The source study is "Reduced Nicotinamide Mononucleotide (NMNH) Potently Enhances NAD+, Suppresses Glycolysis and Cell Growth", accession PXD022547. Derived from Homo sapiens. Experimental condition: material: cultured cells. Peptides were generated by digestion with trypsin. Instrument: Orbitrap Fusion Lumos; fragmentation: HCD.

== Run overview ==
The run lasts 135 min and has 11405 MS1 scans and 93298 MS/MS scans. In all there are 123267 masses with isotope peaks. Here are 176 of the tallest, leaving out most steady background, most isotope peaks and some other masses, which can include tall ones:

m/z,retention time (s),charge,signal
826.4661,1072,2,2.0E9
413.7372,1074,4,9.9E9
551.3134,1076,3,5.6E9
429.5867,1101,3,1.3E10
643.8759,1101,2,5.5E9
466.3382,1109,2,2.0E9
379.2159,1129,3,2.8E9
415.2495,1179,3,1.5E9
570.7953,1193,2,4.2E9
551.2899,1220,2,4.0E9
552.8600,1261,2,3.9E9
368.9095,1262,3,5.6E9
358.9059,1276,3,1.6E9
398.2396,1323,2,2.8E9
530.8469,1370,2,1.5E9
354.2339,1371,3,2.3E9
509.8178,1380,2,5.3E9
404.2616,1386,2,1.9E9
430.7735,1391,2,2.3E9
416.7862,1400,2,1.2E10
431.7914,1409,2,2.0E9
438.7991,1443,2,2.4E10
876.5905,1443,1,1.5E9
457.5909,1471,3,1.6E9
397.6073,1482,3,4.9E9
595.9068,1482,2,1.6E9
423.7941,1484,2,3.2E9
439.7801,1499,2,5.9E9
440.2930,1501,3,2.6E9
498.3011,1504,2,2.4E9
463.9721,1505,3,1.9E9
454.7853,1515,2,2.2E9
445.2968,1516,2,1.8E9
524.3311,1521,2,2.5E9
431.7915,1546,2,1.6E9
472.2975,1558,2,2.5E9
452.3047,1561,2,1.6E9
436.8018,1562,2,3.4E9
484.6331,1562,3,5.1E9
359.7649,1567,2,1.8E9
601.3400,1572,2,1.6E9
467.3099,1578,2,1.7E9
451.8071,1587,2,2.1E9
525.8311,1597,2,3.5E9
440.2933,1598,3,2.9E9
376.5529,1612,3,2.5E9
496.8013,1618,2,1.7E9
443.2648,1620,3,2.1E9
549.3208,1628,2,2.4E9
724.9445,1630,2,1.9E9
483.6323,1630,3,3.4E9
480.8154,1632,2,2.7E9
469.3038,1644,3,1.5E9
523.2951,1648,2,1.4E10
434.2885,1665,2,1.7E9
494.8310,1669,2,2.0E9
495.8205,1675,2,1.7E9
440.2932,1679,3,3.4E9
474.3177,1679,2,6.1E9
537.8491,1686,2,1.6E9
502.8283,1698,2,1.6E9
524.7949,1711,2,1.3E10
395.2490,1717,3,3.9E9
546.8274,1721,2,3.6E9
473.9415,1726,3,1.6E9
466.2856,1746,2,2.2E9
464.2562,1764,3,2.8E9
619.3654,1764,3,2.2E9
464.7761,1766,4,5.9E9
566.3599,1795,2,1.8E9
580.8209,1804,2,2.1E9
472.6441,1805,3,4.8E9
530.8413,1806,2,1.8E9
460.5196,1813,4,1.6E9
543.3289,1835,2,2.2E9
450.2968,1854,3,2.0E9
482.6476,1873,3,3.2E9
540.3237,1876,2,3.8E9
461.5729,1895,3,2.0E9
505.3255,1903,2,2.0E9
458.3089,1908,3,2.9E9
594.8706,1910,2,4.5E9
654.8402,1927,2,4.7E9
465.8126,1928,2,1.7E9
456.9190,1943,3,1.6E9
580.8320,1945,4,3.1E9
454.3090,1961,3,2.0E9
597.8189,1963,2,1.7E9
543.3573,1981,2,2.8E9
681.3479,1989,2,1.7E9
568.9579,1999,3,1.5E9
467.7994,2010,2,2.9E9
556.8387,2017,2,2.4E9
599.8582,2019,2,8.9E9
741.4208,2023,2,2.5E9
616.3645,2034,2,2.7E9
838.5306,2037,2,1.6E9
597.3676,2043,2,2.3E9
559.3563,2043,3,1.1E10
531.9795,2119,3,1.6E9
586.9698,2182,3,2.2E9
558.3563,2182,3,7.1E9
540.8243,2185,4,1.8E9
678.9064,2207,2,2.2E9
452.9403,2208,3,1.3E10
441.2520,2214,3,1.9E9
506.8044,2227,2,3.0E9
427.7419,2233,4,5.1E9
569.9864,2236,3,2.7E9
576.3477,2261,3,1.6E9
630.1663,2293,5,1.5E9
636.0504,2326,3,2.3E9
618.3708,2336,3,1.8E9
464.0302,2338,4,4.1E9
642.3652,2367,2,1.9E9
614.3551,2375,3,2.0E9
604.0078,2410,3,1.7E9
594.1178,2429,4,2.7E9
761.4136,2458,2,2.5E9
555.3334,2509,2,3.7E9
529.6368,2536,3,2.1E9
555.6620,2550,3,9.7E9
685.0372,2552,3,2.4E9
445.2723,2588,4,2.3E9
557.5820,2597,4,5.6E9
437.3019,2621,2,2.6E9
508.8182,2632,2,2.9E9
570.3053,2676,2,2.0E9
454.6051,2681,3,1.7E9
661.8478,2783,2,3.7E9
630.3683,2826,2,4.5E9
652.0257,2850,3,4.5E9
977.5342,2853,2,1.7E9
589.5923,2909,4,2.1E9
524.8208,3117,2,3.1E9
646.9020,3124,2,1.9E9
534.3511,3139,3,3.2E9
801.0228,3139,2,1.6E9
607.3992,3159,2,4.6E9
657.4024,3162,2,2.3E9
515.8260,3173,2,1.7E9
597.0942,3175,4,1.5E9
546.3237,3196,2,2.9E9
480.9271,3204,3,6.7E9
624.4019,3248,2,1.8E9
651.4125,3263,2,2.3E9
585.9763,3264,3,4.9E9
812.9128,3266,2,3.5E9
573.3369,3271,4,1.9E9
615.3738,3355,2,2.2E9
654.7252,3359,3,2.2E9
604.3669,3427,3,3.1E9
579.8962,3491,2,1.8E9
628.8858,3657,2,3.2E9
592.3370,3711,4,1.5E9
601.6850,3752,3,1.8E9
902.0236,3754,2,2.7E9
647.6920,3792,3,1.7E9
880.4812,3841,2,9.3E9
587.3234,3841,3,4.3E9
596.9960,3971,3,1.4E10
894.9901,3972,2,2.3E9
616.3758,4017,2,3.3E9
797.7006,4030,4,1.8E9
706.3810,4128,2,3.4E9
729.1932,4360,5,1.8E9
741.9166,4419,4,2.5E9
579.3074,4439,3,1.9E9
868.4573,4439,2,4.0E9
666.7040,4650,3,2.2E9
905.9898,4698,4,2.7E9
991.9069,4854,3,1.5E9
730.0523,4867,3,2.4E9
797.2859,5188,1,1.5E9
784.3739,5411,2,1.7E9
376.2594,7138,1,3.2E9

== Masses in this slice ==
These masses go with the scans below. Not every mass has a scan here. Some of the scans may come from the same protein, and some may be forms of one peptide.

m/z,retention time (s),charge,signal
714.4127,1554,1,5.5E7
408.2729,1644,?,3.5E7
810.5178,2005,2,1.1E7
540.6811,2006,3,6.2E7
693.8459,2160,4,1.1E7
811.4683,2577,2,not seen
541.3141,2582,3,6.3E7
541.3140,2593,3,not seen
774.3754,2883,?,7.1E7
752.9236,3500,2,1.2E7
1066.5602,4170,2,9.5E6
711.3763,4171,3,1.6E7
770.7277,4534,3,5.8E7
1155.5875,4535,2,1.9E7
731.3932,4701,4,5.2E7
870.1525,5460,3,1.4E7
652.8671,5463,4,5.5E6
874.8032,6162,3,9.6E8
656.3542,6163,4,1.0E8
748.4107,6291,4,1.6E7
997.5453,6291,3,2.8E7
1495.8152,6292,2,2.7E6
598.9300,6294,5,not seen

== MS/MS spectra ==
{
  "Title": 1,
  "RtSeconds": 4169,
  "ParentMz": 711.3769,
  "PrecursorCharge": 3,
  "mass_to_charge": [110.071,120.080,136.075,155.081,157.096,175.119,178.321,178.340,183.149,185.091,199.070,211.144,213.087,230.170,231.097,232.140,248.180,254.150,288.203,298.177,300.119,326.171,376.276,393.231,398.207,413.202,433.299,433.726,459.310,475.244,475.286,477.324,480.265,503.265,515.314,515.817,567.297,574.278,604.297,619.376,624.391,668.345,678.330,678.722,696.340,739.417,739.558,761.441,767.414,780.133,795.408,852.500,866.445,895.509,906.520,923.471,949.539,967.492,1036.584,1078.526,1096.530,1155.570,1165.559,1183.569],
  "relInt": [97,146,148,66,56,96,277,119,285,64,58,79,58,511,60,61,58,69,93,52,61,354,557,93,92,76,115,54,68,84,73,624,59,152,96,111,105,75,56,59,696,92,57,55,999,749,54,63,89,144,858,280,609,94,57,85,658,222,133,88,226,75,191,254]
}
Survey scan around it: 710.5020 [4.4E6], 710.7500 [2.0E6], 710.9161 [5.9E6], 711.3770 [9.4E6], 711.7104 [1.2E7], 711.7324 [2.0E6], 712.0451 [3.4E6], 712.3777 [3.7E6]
Best hit: [TMT6plex]-YSSEVATESPLDFTK[TMT6plex]
Chance of being right: 99%
Source protein: Nucleolar complex protein 3 homolog (NOC3L, Q8WTT2)
Marked peaks:
  120.080 F immonium
  136.075 Y immonium
  157.096 int(SP-CO)
  183.149 int(PL-CO)
  185.091 int(SP)
  211.144 int(PL)
  213.087 int(TE-H2O)
  230.170 whole tag
  231.097 int(TE)
  298.177 int(SPL)
  326.171 int(PLD)
  376.276 y1
  393.231 b1
  413.202 int(SPLD)
  459.310 y2-H2O
  477.324 y2
  480.265 b2
  567.297 b3
  624.391 y3
  668.345 a4
  678.330 b4-H2O
  696.340 b4
  739.417 y4
  767.414 a5
  795.408 b5
  852.500 y5
  866.445 b6
  967.492 b7
  1036.584 y7
  1078.526 b8-H2O
  1096.530 b8
  1155.570 a9
  1165.559 b9-H2O
  1183.569 b9

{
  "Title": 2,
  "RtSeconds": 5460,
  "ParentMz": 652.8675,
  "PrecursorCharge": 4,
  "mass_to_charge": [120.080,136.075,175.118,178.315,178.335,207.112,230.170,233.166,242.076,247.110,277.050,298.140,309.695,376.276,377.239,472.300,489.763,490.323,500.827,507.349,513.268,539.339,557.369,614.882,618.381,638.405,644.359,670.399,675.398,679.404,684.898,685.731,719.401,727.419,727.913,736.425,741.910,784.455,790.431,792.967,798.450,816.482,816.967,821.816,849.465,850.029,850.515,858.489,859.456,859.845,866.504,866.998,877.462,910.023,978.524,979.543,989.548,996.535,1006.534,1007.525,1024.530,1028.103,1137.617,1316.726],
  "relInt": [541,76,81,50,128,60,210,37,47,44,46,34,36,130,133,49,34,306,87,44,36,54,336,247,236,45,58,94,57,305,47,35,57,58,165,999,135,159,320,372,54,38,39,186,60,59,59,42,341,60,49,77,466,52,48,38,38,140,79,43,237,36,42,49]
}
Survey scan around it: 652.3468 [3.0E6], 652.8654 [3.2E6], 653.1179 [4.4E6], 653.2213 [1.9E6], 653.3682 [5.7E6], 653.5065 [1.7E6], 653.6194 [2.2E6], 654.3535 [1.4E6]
Best hit: [TMT6plex]-FLQGDSFLNEDLNQLIK[TMT6plex]R
Chance of being right: 99%
Source protein: Nucleolar complex protein 3 homolog (NOC3L, Q8WTT2)
Marked peaks:
  120.080 F immonium
  175.118 y1
  230.170 whole tag
  377.239 b1
  490.323 b2
  500.827 y6++
  557.369 y7++
  614.882 y8++
  618.381 b3
  670.399 y9-H2O++
  675.398 b4
  679.404 y9++
  727.419 y10-H2O++
  727.913 y10-NH3++
  736.425 y10++
  784.455 y11-NH3++
  790.431 b5
  792.967 y11++
  849.465 a6
  859.456 b6-H2O
  866.504 y12++
  866.998 y12++ isotope
  877.462 b6
  910.023 y13++
  996.535 a7
  1024.530 b7
  1137.617 b8

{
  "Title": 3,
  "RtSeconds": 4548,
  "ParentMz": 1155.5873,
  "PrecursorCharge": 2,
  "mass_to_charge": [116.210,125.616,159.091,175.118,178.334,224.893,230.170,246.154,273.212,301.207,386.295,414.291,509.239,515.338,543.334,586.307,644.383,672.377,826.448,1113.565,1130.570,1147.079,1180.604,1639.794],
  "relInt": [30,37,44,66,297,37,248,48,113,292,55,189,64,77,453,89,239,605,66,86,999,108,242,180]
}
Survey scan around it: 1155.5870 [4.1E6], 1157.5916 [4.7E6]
Best hit: [TMT6plex]-ALEEPGPAADPTAFQGPWAR
Chance of being right: 90%
Source protein: Dynein axonemal assembly factor 5 (DNAAF5, Q86Y56)
Marked peaks:
  159.091 W immonium
  175.118 y1
  230.170 whole tag
  246.154 y2
  273.212 a1
  301.207 b1
  386.295 a2
  414.291 b2
  515.338 a3
  543.334 b3
  586.307 y5
  644.383 a4
  672.377 b4
  826.448 b6
  1130.570 y10
  1147.079 p-NH3++
  1180.604 b10

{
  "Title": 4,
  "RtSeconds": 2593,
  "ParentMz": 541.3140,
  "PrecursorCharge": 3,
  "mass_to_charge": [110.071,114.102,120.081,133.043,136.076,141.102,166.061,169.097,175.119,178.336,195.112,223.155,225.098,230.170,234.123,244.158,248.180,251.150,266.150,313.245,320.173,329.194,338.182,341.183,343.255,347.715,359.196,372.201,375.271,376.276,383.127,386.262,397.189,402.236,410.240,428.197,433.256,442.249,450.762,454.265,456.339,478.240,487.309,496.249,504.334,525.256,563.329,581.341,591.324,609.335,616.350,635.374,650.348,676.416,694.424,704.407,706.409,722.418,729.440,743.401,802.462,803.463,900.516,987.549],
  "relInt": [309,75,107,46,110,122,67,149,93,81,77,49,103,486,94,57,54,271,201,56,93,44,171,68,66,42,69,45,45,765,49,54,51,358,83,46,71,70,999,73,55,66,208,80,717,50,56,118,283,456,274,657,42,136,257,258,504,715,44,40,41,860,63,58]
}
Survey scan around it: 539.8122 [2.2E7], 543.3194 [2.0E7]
Best hit: IHSITGLPPAMQK[TMT6plex]
Chance of being right: 99%
Source protein: Ubiquitin domain-containing protein UBFD1 (UBFD1, O14562)
Marked peaks:
  110.071 H immonium
  141.102 int(PA-CO)
  169.097 int(PA)
  195.112 int(PP)
  223.155 a2
  225.098 int(HS)
  230.170 whole tag
  244.158 y2-NH3++
  251.150 b2
  266.150 int(PPA)
  320.173 b3-H2O
  338.182 b3
  376.276 y1
  397.189 int(PPAM)
  402.236 y5++
  410.240 b8++
  428.197 int(PAMQ)
  433.256 b4-H2O
  442.249 y6-NH3++
  450.762 y6++
  487.309 y2-NH3
  504.334 y2
  581.341 a6
  591.324 b6-H2O
  609.335 b6
  635.374 y3
  694.424 a7
  704.407 b7-H2O
  706.409 y4
  722.418 b7
  803.463 y5
  900.516 y6

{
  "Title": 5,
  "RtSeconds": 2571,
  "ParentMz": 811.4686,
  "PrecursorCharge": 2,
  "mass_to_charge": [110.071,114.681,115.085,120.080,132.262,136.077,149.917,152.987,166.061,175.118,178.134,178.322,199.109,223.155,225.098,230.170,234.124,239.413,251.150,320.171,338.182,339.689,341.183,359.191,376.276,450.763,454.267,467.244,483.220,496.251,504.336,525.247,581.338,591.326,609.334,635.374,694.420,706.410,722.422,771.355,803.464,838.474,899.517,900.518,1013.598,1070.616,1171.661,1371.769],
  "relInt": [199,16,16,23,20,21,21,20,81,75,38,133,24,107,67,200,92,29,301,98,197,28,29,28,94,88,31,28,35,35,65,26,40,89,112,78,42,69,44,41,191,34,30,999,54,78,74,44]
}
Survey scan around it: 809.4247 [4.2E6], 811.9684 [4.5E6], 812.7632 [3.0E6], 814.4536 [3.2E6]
Same neutral mass as scan 4, in a different charge state and at about the same time. The peaks in common include scan 4's b7, y1, y2, y3, y4, y5, y6 and y6++.
Best hit: IHSITGLPPAMQK[TMT6plex]
Chance of being right: 99%
Source protein: Ubiquitin domain-containing protein UBFD1 (UBFD1, O14562)
Marked peaks:
  110.071 H immonium
  223.155 a2
  225.098 int(HS)
  230.170 whole tag
  251.150 b2
  320.171 b3-H2O
  338.182 b3
  359.191 int(SITG)
  376.276 y1
  450.763 y6++
  504.336 y2
  525.247 int(PPAMQ)
  581.338 a6
  591.326 b6-H2O
  609.334 b6
  635.374 y3
  694.420 a7
  706.410 y4
  722.422 b7
  803.464 y5
  900.518 y6
  1013.598 y7
  1070.616 y8
  1171.661 y9

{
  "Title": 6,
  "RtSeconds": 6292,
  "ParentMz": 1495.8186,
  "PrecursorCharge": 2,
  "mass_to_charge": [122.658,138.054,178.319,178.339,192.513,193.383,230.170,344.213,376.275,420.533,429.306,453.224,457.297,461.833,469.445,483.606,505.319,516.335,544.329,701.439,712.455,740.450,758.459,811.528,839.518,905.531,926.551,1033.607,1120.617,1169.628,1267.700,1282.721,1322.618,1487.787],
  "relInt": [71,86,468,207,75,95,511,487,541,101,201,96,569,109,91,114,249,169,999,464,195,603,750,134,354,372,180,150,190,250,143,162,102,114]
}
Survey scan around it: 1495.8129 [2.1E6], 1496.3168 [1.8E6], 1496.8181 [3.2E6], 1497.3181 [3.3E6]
Best hit: [TMT6plex]-NLSPVVSNELLEQAFSQFGPVEK[TMT6plex]
Chance of being right: 99%
Source protein: Paraspeckle component 1 (PSPC1, Q8WXF1)
Marked peaks:
  230.170 whole tag
  344.213 b1
  376.275 y1
  429.306 a2
  457.297 b2
  505.319 y2
  516.335 a3
  544.329 b3
  701.439 y4
  712.455 a5
  740.450 b5
  758.459 y5
  811.528 a6
  839.518 b6
  905.531 y6
  926.551 b7
  1120.617 y8
  1169.628 b9
  1282.721 b10

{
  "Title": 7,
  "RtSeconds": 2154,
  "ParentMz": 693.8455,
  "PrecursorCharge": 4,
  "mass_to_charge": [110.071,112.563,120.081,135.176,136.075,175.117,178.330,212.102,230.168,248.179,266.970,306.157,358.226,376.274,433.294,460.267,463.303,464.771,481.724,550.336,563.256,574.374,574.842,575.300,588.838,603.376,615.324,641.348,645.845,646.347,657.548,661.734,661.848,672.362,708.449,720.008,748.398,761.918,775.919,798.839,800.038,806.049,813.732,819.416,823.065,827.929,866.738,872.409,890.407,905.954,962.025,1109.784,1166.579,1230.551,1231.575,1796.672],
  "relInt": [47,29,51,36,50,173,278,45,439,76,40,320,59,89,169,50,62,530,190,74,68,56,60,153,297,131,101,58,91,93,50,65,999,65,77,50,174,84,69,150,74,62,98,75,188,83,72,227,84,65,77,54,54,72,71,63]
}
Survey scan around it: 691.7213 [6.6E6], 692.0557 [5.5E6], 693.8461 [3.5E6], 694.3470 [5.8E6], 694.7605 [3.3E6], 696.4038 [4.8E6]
Best hit: [TMT6plex]-QQEGFK[TMT6plex]PNYMENREQEMR
Chance of being right: 99%
Source protein: Paraspeckle component 1 (PSPC1, Q8WXF1)
Marked peaks:
  120.081 F immonium
  136.075 Y immonium
  175.117 y1
  230.168 whole tag
  306.157 y2
  358.226 b1
  481.724 y7++
  563.256 y4
  588.838 b6++
  615.324 b3
  720.008 y15+++
  775.919 b9++
  798.839 y12++
  819.416 b5
  823.065 b16+++
  866.738 b17+++
  905.954 b11++

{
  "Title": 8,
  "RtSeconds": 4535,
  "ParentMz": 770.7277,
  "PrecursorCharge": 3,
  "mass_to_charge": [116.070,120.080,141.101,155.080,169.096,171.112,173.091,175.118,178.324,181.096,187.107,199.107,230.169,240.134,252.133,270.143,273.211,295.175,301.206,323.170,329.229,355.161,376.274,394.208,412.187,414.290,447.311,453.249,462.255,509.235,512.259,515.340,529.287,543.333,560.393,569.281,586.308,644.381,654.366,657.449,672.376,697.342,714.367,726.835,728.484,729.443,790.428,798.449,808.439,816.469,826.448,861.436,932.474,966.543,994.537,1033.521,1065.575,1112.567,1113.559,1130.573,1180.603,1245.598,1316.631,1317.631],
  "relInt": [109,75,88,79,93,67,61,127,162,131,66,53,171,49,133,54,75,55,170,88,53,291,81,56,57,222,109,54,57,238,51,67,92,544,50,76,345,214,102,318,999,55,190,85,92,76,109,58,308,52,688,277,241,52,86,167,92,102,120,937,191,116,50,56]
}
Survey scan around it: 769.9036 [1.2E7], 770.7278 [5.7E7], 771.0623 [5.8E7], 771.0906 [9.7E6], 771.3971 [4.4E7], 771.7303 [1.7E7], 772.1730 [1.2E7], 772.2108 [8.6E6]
Same neutral mass as scan 3, in a different charge state and at about the same time. Shared peaks include scan 3's b2, b3, b4, b6, b10, y1, y5 and y10.
Best hit: [TMT6plex]-ALEEPGPAADPTAFQGPWAR
Chance of being right: 99%
Source protein: Dynein axonemal assembly factor 5 (DNAAF5, Q86Y56)
Marked peaks:
  120.080 F immonium
  141.101 int(PA-CO)
  155.080 int(PG)
  169.096 int(PA)
  171.112 int(PT-CO)
  173.091 int(TA)
  175.118 y1
  181.096 int(PT-H2O)
  199.107 int(PT)
  230.169 whole tag
  240.134 int(PAA)
  252.133 int(PGP)
  270.143 int(PTA)
  273.211 a1
  301.206 b1
  323.170 int(PGPA)
  355.161 int(PAAD)
  394.208 int(PGPAA)
  414.290 b2
  509.235 int(PGPAAD)
  512.259 y4-NH3
  515.340 a3
  529.287 y4
  543.333 b3
  569.281 y5-NH3
  586.308 y5
  644.381 a4
  654.366 b4-H2O
  672.376 b4
  697.342 y6-NH3
  714.367 y6
  798.449 a6
  808.439 b6-H2O
  826.448 b6
  861.436 y7
  932.474 y8
  966.543 a8
  994.537 b8
  1033.521 y9
  1065.575 b9
  1112.567 y10-H2O
  1130.573 y10
  1180.603 b10
  1245.598 y11
  1316.631 y12
  1317.631 y12 isotope

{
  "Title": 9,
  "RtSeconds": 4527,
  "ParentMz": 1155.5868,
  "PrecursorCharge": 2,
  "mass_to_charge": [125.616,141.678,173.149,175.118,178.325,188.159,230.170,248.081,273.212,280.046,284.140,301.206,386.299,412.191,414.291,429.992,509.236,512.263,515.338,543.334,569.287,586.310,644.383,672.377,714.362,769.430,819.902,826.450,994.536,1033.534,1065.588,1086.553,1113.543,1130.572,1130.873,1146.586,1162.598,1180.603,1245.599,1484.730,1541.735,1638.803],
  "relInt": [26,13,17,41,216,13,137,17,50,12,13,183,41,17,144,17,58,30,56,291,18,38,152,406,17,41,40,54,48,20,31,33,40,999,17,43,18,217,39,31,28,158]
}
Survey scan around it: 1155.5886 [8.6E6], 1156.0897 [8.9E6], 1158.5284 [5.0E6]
The same precursor as scan 3 and at about the same time. The peaks in common include that scan's b2, b3, b4, b6, b10, y1, y5 and y10.
Best hit: [TMT6plex]-ALEEPGPAADPTAFQGPWAR
Chance of being right: 99%
Source protein: Dynein axonemal assembly factor 5 (DNAAF5, Q86Y56)
Marked peaks:
  175.118 y1
  230.170 whole tag
  273.212 a1
  284.140 int(PW)
  301.206 b1
  386.299 a2
  414.291 b2
  509.236 int(PGPAAD)
  512.263 y4-NH3
  515.338 a3
  543.334 b3
  569.287 y5-NH3
  586.310 y5
  644.383 a4
  672.377 b4
  714.362 y6
  769.430 b5
  819.902 y16++
  826.450 b6
  994.536 b8
  1065.588 b9
  1113.543 y10-NH3
  1130.572 y10
  1146.586 p-H2O++
  1162.598 b10-H2O
  1180.603 b10
  1245.599 y11
  1484.730 y14
  1541.735 y15
  1638.803 y16

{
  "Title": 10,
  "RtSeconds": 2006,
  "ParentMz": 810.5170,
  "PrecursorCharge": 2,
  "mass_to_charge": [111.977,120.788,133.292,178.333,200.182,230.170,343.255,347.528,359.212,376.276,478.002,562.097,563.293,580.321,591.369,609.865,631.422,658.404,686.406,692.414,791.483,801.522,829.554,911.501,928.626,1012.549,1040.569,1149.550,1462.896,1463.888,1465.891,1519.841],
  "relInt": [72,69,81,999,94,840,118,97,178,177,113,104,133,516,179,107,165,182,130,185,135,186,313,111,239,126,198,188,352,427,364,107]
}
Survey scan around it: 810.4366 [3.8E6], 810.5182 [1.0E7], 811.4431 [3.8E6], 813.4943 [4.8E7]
Best hit: [TMT6plex]-EIK[TMT6plex]VTSGAK[TMT6plex]
Chance of being right: 99%
Source protein: Ubiquitin domain-containing protein UBFD1 (UBFD1, O14562)
Marked peaks:
  230.170 whole tag
  359.212 b1
  376.276 y1
  591.369 y4
  631.422 y8++
  692.414 y5
  791.483 y6
  801.522 p-H2O++
  829.554 b3
  928.626 b4

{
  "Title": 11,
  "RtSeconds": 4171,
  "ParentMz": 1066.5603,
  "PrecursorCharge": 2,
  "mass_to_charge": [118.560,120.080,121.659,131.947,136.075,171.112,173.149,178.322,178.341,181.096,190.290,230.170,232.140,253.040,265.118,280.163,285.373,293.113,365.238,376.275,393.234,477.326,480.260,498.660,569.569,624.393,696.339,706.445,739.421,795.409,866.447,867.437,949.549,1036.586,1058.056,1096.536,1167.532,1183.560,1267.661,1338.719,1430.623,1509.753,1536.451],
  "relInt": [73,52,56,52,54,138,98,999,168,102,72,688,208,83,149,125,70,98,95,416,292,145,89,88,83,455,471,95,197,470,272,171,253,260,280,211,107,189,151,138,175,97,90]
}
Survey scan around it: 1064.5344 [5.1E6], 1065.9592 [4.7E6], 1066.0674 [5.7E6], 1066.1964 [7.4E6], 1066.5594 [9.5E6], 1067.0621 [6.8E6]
The same neutral mass as scan 1, at another charge and at about the same time. Recurring here: scan 1's b6, b8, b9, y1, y2, y3, y4 and y7.
Best hit: [TMT6plex]-YSSEVATESPLDFTK[TMT6plex]
Chance of being right: 99%
Source protein: Nucleolar complex protein 3 homolog (NOC3L, Q8WTT2)
Marked peaks:
  120.080 F immonium
  136.075 Y immonium
  171.112 int(VA)
  230.170 whole tag
  365.238 a1
  376.275 y1
  393.234 b1
  477.326 y2
  480.260 b2
  624.393 y3
  696.339 b4
  739.421 y4
  795.409 b5
  866.447 b6
  949.549 y6
  1036.586 y7
  1058.056 p-NH3++
  1096.536 b8
  1183.560 b9

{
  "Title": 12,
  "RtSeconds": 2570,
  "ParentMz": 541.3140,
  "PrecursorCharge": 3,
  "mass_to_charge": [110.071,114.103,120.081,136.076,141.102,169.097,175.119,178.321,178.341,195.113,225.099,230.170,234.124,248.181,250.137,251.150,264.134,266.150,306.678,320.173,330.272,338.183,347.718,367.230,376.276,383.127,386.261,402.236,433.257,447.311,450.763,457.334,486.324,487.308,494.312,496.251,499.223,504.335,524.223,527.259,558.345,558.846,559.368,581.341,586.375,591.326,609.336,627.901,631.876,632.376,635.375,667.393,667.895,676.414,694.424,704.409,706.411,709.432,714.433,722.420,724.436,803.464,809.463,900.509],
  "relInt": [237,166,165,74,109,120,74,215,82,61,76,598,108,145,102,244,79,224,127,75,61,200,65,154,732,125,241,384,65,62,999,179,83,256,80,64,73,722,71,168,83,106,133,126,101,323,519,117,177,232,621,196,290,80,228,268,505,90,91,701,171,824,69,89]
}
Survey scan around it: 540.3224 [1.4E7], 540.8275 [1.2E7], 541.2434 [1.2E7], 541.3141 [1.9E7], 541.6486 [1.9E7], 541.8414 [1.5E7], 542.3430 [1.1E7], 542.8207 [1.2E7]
The same precursor as scan 4 and at about the same time. Recurring here: scan 4's b7, y1, y2, y3, y4, y5, y5++ and y6++.
Best hit: IHSITGLPPAMQK[TMT6plex]
Chance of being right: 99%
Source protein: Ubiquitin domain-containing protein UBFD1 (UBFD1, O14562)
Marked peaks:
  110.071 H immonium
  141.102 int(PA-CO)
  169.097 int(PA)
  195.113 int(PP)
  225.099 int(HS)
  230.170 whole tag
  251.150 b2
  266.150 int(PPA)
  320.173 b3-H2O
  338.183 b3
  376.276 y1
  402.236 y5++
  433.257 b4-H2O
  450.763 y6++
  486.324 y2-H2O
  487.308 y2-NH3
  504.335 y2
  581.341 a6
  591.326 b6-H2O
  609.336 b6
  635.375 y3
  694.424 a7
  704.409 b7-H2O
  706.411 y4
  722.420 b7
  803.464 y5

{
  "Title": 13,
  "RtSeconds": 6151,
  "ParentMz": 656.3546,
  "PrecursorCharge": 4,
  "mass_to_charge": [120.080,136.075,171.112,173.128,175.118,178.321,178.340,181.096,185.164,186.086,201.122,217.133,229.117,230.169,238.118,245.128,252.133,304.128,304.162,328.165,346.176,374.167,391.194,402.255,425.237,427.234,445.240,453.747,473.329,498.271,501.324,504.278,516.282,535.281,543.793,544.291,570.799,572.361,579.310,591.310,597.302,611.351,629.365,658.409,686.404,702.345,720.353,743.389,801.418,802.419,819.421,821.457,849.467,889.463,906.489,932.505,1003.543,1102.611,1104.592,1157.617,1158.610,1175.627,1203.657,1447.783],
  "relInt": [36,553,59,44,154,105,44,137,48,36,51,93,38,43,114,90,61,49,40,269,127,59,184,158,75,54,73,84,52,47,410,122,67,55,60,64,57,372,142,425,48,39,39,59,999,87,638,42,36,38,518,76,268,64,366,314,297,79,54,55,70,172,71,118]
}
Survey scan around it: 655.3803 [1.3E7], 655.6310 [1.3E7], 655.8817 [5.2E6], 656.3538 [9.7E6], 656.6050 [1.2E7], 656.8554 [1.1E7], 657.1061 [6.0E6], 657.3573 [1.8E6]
Best hit: no peptide assigned

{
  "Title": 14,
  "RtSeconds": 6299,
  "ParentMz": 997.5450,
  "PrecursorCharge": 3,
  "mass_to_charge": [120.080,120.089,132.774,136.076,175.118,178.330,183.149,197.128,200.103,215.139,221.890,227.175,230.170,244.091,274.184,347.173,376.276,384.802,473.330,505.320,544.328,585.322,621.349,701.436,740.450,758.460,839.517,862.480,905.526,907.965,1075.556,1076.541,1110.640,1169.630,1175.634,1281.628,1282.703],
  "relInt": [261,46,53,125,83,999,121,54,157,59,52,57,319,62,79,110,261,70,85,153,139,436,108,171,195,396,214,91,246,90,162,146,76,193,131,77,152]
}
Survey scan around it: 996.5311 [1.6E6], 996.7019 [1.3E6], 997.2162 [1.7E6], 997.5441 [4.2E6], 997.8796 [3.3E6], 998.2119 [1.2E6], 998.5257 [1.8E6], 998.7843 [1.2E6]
Same neutral mass as scan 6, at another charge and at about the same time. The peaks in common include that scan's b6, b9, b10, y1, y2, y4, y5 and y6.
Best hit: [TMT6plex]-NLSPVVSNELLEQAFSQFGPVEK[TMT6plex]
Chance of being right: 99%
Source protein: Paraspeckle component 1 (PSPC1, Q8WXF1)
Marked peaks:
  120.080 F immonium
  197.128 int(PV)
  200.103 int(QA)
  227.175 int(LL)
  230.170 whole tag
  244.091 int(NE)
  347.173 int(QAF)
  376.276 y1
  505.320 y2
  544.328 b3
  701.436 y4
  740.450 b5
  758.460 y5
  839.517 b6
  905.526 y6
  1076.541 y17++
  1169.630 b9
  1175.634 y19++
  1282.703 b10

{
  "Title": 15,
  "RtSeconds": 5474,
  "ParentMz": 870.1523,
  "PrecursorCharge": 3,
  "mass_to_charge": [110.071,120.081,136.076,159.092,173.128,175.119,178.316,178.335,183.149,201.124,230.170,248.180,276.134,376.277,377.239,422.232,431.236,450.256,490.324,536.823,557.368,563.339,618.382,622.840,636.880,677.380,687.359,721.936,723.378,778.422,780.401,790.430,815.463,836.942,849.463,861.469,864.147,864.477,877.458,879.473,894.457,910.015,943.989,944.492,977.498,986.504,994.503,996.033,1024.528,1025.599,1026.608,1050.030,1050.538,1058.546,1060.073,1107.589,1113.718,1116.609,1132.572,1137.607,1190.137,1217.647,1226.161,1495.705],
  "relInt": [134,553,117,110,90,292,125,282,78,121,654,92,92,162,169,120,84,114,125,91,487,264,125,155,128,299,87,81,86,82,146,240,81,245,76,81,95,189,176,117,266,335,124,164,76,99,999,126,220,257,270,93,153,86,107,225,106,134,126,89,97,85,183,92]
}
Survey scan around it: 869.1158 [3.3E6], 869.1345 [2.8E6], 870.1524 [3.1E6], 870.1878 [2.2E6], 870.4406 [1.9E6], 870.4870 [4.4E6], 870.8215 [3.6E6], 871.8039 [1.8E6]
Same neutral mass as scan 2, at another charge and at about the same time. Shared peaks include scan 2's b3, b5, b6, b7, b8, y1, y7++ and y13++.
Best hit: [TMT6plex]-FLQGDSFLNEDLNQLIK[TMT6plex]R
Chance of being right: 99%
Source protein: Nucleolar complex protein 3 homolog (NOC3L, Q8WTT2)
Marked peaks:
  120.081 F immonium
  175.119 y1
  230.170 whole tag
  377.239 b1
  490.324 b2
  557.368 y7++
  618.382 b3
  790.430 b5
  849.463 a6
  864.147 p-H2O+++
  864.477 p-NH3+++
  877.458 b6
  910.015 y13++
  996.033 y15++
  1024.528 b7
  1060.073 y16++
  1113.718 y7
  1116.609 y17++
  1137.607 b8
  1495.705 b11

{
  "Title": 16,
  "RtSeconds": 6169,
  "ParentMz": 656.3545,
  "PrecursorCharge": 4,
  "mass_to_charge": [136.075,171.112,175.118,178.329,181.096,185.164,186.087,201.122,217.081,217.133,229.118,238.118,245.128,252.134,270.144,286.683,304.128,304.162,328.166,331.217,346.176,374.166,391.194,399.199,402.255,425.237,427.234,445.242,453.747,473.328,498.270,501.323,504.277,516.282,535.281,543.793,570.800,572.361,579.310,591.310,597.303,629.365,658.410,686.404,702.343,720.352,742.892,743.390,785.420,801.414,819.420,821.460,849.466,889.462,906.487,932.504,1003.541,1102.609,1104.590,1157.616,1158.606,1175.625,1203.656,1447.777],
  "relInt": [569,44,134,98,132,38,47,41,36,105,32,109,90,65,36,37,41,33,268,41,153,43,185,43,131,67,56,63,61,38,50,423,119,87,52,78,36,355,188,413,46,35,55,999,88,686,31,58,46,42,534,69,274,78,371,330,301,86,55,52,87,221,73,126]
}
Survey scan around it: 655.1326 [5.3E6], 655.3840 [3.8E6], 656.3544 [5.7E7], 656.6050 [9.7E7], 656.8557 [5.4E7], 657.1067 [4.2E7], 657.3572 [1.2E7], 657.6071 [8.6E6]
Best hit: [TMT6plex]-TAAVSC[Carbamidomethyl]LWALTSSEVLSAEQIR picked at isotope +1
Chance of being right: 35%
Also possible: something else (65%)
Source protein: Dynein axonemal assembly factor 5 (DNAAF5, Q86Y56), if the peptide is right
Marked peaks:
  175.118 y1
  331.217 b1
  402.255 b2
  572.361 b4
  743.390 y14-H2O++
  801.414 b6-H2O
  819.420 b6
  932.504 b7

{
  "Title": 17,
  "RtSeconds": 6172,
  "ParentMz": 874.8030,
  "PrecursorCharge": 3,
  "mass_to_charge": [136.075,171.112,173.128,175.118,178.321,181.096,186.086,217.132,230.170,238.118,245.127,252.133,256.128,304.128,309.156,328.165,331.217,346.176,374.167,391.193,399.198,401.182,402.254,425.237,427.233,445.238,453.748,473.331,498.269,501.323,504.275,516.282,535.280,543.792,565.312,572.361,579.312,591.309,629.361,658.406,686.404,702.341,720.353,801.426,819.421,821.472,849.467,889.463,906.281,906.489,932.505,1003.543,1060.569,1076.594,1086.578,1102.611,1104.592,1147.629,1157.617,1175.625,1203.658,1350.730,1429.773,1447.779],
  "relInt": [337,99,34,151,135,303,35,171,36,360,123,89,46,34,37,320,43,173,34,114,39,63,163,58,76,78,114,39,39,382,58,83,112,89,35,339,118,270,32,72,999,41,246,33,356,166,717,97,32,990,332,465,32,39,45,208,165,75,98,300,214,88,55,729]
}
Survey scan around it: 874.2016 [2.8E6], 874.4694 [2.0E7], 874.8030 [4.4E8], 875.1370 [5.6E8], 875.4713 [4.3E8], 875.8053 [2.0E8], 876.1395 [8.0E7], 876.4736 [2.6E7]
Best hit: no reliable match

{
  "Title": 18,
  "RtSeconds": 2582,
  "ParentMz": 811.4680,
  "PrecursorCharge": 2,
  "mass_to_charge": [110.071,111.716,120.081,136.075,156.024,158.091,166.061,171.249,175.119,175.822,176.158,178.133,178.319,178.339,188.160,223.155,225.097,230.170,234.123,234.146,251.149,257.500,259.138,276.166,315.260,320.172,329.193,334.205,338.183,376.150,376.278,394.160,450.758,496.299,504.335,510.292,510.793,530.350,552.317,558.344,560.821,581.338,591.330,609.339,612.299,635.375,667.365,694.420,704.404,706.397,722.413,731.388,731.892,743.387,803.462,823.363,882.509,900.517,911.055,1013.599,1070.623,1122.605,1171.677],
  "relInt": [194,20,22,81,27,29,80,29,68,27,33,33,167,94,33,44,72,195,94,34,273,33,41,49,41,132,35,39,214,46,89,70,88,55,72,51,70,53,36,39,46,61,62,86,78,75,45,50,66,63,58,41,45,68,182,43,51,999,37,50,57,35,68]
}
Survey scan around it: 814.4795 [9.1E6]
Same precursor as scan 5 and at about the same time. Recurring here: scan 5's y2, y3, y5, y6, y6++, y7, y8 and y9.
Best hit: IHSITGLPPAMQK[TMT6plex]
Chance of being right: 99%
Source protein: Ubiquitin domain-containing protein UBFD1 (UBFD1, O14562)
Marked peaks:
  110.071 H immonium
  223.155 a2
  225.097 int(HS)
  230.170 whole tag
  251.149 b2
  320.172 b3-H2O
  338.183 b3
  376.278 y1
  450.758 y6++
  504.335 y2
  552.317 b5
  581.338 a6
  591.330 b6-H2O
  609.339 b6
  635.375 y3
  694.420 a7
  704.404 b7-H2O
  722.413 b7
  803.462 y5
  900.517 y6
  1013.599 y7
  1070.623 y8
  1171.677 y9

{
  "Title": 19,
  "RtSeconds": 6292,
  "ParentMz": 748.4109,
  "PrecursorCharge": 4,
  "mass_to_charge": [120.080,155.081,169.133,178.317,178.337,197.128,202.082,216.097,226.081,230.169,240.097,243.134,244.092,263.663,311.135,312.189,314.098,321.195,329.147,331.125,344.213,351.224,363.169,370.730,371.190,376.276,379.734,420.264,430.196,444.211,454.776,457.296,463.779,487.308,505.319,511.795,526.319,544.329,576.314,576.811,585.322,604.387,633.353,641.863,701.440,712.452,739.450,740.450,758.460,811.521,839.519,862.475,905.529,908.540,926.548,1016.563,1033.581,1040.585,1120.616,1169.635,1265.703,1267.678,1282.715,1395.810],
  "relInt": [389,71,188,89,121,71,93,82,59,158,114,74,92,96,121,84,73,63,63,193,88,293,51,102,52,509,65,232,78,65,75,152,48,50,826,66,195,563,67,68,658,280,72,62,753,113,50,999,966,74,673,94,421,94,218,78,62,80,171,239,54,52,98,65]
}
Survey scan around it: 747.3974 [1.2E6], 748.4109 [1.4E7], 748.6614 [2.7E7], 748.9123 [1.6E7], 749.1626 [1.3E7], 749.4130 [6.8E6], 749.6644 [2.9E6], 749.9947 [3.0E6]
The same neutral mass as scan 14, at another charge and at about the same time. The peaks in common include scan 14's b6, b9, b10, y1, y2, y4, y5 and y6.
Best hit: [TMT6plex]-NLSPVVSNELLEQAFSQFGPVEK[TMT6plex]
Chance of being right: 99%
Source protein: Paraspeckle component 1 (PSPC1, Q8WXF1)
Marked peaks:
  120.080 F immonium
  155.081 int(GP)
  169.133 int(PV-CO)
  197.128 int(PV)
  202.082 int(SN)
  216.097 int(SQ)
  226.081 int(NE-H2O)
  230.169 whole tag
  243.134 int(EL)
  244.092 int(NE)
  311.135 int(EQA-H2O)
  329.147 int(EQA)
  331.125 int(SNE)
  344.213 b1
  351.224 y4++
  363.169 int(FSQ)
  370.730 y5-H2O++
  371.190 int(LEQ)
  376.276 y1
  379.734 y5++
  430.196 int(VSNE)
  444.211 int(SNEL)
  457.296 b2
  487.308 y2-H2O
  505.319 y2
  526.319 b3-H2O
  544.329 b3
  604.387 y3
  701.440 y4
  712.452 a5
  740.450 b5
  758.460 y5
  811.521 a6
  839.519 b6
  905.529 y6
  908.540 b7-H2O
  926.548 b7
  1016.563 y7-NH3
  1033.581 y7
  1040.585 b8
  1120.616 y8
  1169.635 b9
  1265.703 b10-NH3
  1267.678 y9
  1282.715 b10
  1395.810 b11

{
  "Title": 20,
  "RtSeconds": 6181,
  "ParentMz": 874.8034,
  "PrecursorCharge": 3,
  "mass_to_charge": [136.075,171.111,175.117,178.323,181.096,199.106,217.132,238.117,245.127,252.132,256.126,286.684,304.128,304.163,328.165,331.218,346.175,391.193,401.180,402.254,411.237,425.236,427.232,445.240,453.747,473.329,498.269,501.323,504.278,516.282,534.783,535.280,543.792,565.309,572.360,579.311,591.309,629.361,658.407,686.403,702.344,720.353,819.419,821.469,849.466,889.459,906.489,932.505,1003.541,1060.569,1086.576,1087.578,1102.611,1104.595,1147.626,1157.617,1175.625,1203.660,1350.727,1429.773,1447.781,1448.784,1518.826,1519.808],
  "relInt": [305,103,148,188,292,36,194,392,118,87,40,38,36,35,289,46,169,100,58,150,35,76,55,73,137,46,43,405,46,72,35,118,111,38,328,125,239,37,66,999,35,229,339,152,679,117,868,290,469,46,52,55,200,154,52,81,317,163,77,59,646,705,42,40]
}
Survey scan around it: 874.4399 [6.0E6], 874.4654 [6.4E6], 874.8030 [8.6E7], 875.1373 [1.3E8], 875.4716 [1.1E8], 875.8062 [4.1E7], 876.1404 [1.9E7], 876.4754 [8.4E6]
Best hit: no confident match

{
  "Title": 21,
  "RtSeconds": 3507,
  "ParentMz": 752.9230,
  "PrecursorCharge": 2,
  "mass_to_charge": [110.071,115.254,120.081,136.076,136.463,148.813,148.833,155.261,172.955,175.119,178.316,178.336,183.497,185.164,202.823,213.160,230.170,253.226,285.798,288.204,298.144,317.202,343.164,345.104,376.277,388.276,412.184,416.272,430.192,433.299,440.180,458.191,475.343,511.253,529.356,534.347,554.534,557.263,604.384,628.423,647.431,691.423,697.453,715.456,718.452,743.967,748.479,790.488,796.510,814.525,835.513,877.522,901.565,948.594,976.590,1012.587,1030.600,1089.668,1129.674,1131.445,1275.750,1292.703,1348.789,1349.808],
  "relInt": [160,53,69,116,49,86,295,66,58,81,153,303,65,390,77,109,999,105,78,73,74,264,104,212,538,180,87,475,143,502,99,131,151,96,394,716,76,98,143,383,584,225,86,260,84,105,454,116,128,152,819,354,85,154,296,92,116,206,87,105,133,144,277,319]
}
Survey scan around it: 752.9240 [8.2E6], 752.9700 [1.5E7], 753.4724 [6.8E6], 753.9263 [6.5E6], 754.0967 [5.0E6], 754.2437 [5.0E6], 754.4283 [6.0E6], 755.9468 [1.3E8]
Best hit: unidentified
Several fragments fit a peptide of similar m/z: [TMT6plex]-SVLVSVSEVK[TMT6plex]/2 at m/z 752.97, with y1 376.277, b2 416.272, y2 475.343, b3 529.356, y3 604.384, b4 628.423, y4 691.423, b5 715.456, y5 790.488, b6 814.525, y6 877.522, y7 976.590, b8 1030.600, y8 1089.668, b9 1129.674

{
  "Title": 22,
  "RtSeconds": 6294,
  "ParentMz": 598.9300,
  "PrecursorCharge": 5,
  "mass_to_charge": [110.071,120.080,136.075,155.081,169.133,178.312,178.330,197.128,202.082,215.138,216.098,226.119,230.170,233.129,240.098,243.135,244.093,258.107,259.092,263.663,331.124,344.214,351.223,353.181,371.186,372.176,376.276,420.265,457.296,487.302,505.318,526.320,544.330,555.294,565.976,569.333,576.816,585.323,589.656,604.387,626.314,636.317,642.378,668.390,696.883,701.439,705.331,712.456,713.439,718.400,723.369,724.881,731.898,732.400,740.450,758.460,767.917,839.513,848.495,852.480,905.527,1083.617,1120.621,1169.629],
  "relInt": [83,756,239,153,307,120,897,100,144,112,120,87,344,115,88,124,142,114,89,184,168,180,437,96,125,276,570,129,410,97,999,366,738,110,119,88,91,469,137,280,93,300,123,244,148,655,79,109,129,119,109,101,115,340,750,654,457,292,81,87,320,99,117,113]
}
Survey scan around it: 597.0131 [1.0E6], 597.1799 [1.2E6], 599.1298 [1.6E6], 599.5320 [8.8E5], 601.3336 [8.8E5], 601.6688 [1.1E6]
Same neutral mass as scan 14, in a different charge state and at about the same time. The peaks in common include scan 14's b5, b6, b9, y1, y2, y4, y5 and y6.
Best hit: [TMT6plex]-NLSPVVSNELLEQAFSQFGPVEK[TMT6plex]
Chance of being right: 99%
Source protein: Paraspeckle component 1 (PSPC1, Q8WXF1)
Marked peaks:
  120.080 F immonium
  155.081 int(GP)
  169.133 int(PV-CO)
  197.128 int(PV)
  202.082 int(SN)
  215.138 int(EL-CO)
  216.098 int(SQ)
  230.170 whole tag
  240.098 int(EQ-H2O)
  243.135 int(EL)
  244.093 int(NE)
  258.107 int(EQ)
  331.124 int(SNE)
  344.214 b1
  351.223 y4++
  376.276 y1
  457.296 b2
  487.302 y2-H2O
  505.318 y2
  526.320 b3-H2O
  544.330 b3
  604.387 y3
  626.314 int(PVVSNE)
  701.439 y4
  712.456 a5
  740.450 b5
  758.460 y5
  839.513 b6
  905.527 y6
  1120.621 y8
  1169.629 b9

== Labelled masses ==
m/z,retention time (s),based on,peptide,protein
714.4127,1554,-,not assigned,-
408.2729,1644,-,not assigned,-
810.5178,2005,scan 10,[TMT6plex]-EIK[TMT6plex]VTSGAK[TMT6plex],UBFD1
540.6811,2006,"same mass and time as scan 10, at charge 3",[TMT6plex]-EIK[TMT6plex]VTSGAK[TMT6plex],UBFD1
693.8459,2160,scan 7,[TMT6plex]-QQEGFK[TMT6plex]PNYMENREQEMR,PSPC1
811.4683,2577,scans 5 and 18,IHSITGLPPAMQK[TMT6plex],UBFD1
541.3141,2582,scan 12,IHSITGLPPAMQK[TMT6plex],UBFD1
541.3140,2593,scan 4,IHSITGLPPAMQK[TMT6plex],UBFD1
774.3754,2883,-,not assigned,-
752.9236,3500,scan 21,not assigned,-
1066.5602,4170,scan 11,[TMT6plex]-YSSEVATESPLDFTK[TMT6plex],NOC3L
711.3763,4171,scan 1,[TMT6plex]-YSSEVATESPLDFTK[TMT6plex],NOC3L
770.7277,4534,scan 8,[TMT6plex]-ALEEPGPAADPTAFQGPWAR,DNAAF5
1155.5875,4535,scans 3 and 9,[TMT6plex]-ALEEPGPAADPTAFQGPWAR,DNAAF5
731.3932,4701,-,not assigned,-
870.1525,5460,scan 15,[TMT6plex]-FLQGDSFLNEDLNQLIK[TMT6plex]R,NOC3L
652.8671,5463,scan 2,[TMT6plex]-FLQGDSFLNEDLNQLIK[TMT6plex]R,NOC3L
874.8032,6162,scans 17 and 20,not assigned,-
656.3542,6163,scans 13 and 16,[TMT6plex]-TAAVSC[Carbamidomethyl]LWALTSSEVLSAEQIR picked at isotope +1 (only a guess),"DNAAF5, if the peptide is right"
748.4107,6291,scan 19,[TMT6plex]-NLSPVVSNELLEQAFSQFGPVEK[TMT6plex],PSPC1
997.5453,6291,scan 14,[TMT6plex]-NLSPVVSNELLEQAFSQFGPVEK[TMT6plex],PSPC1
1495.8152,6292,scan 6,[TMT6plex]-NLSPVVSNELLEQAFSQFGPVEK[TMT6plex],PSPC1
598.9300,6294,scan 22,[TMT6plex]-NLSPVVSNELLEQAFSQFGPVEK[TMT6plex],PSPC1

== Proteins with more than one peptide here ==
- Scans 1, 2, 11 and 15: 2 peptides of Nucleolar complex protein 3 homolog (NOC3L, Q8WTT2). These scans cover residues 761-793 of its 800 residues.
- Scans 4, 5, 10, 12 and 18: 2 peptides of Ubiquitin domain-containing protein UBFD1 (UBFD1, O14562). These scans cover residues 114-126 and 141-149 of its 309 residues.
- Scans 6, 7, 14, 19 and 22: 2 peptides of Paraspeckle component 1 (PSPC1, Q8WXF1). These scans cover residues 162-184 and 375-392 of its 523 residues.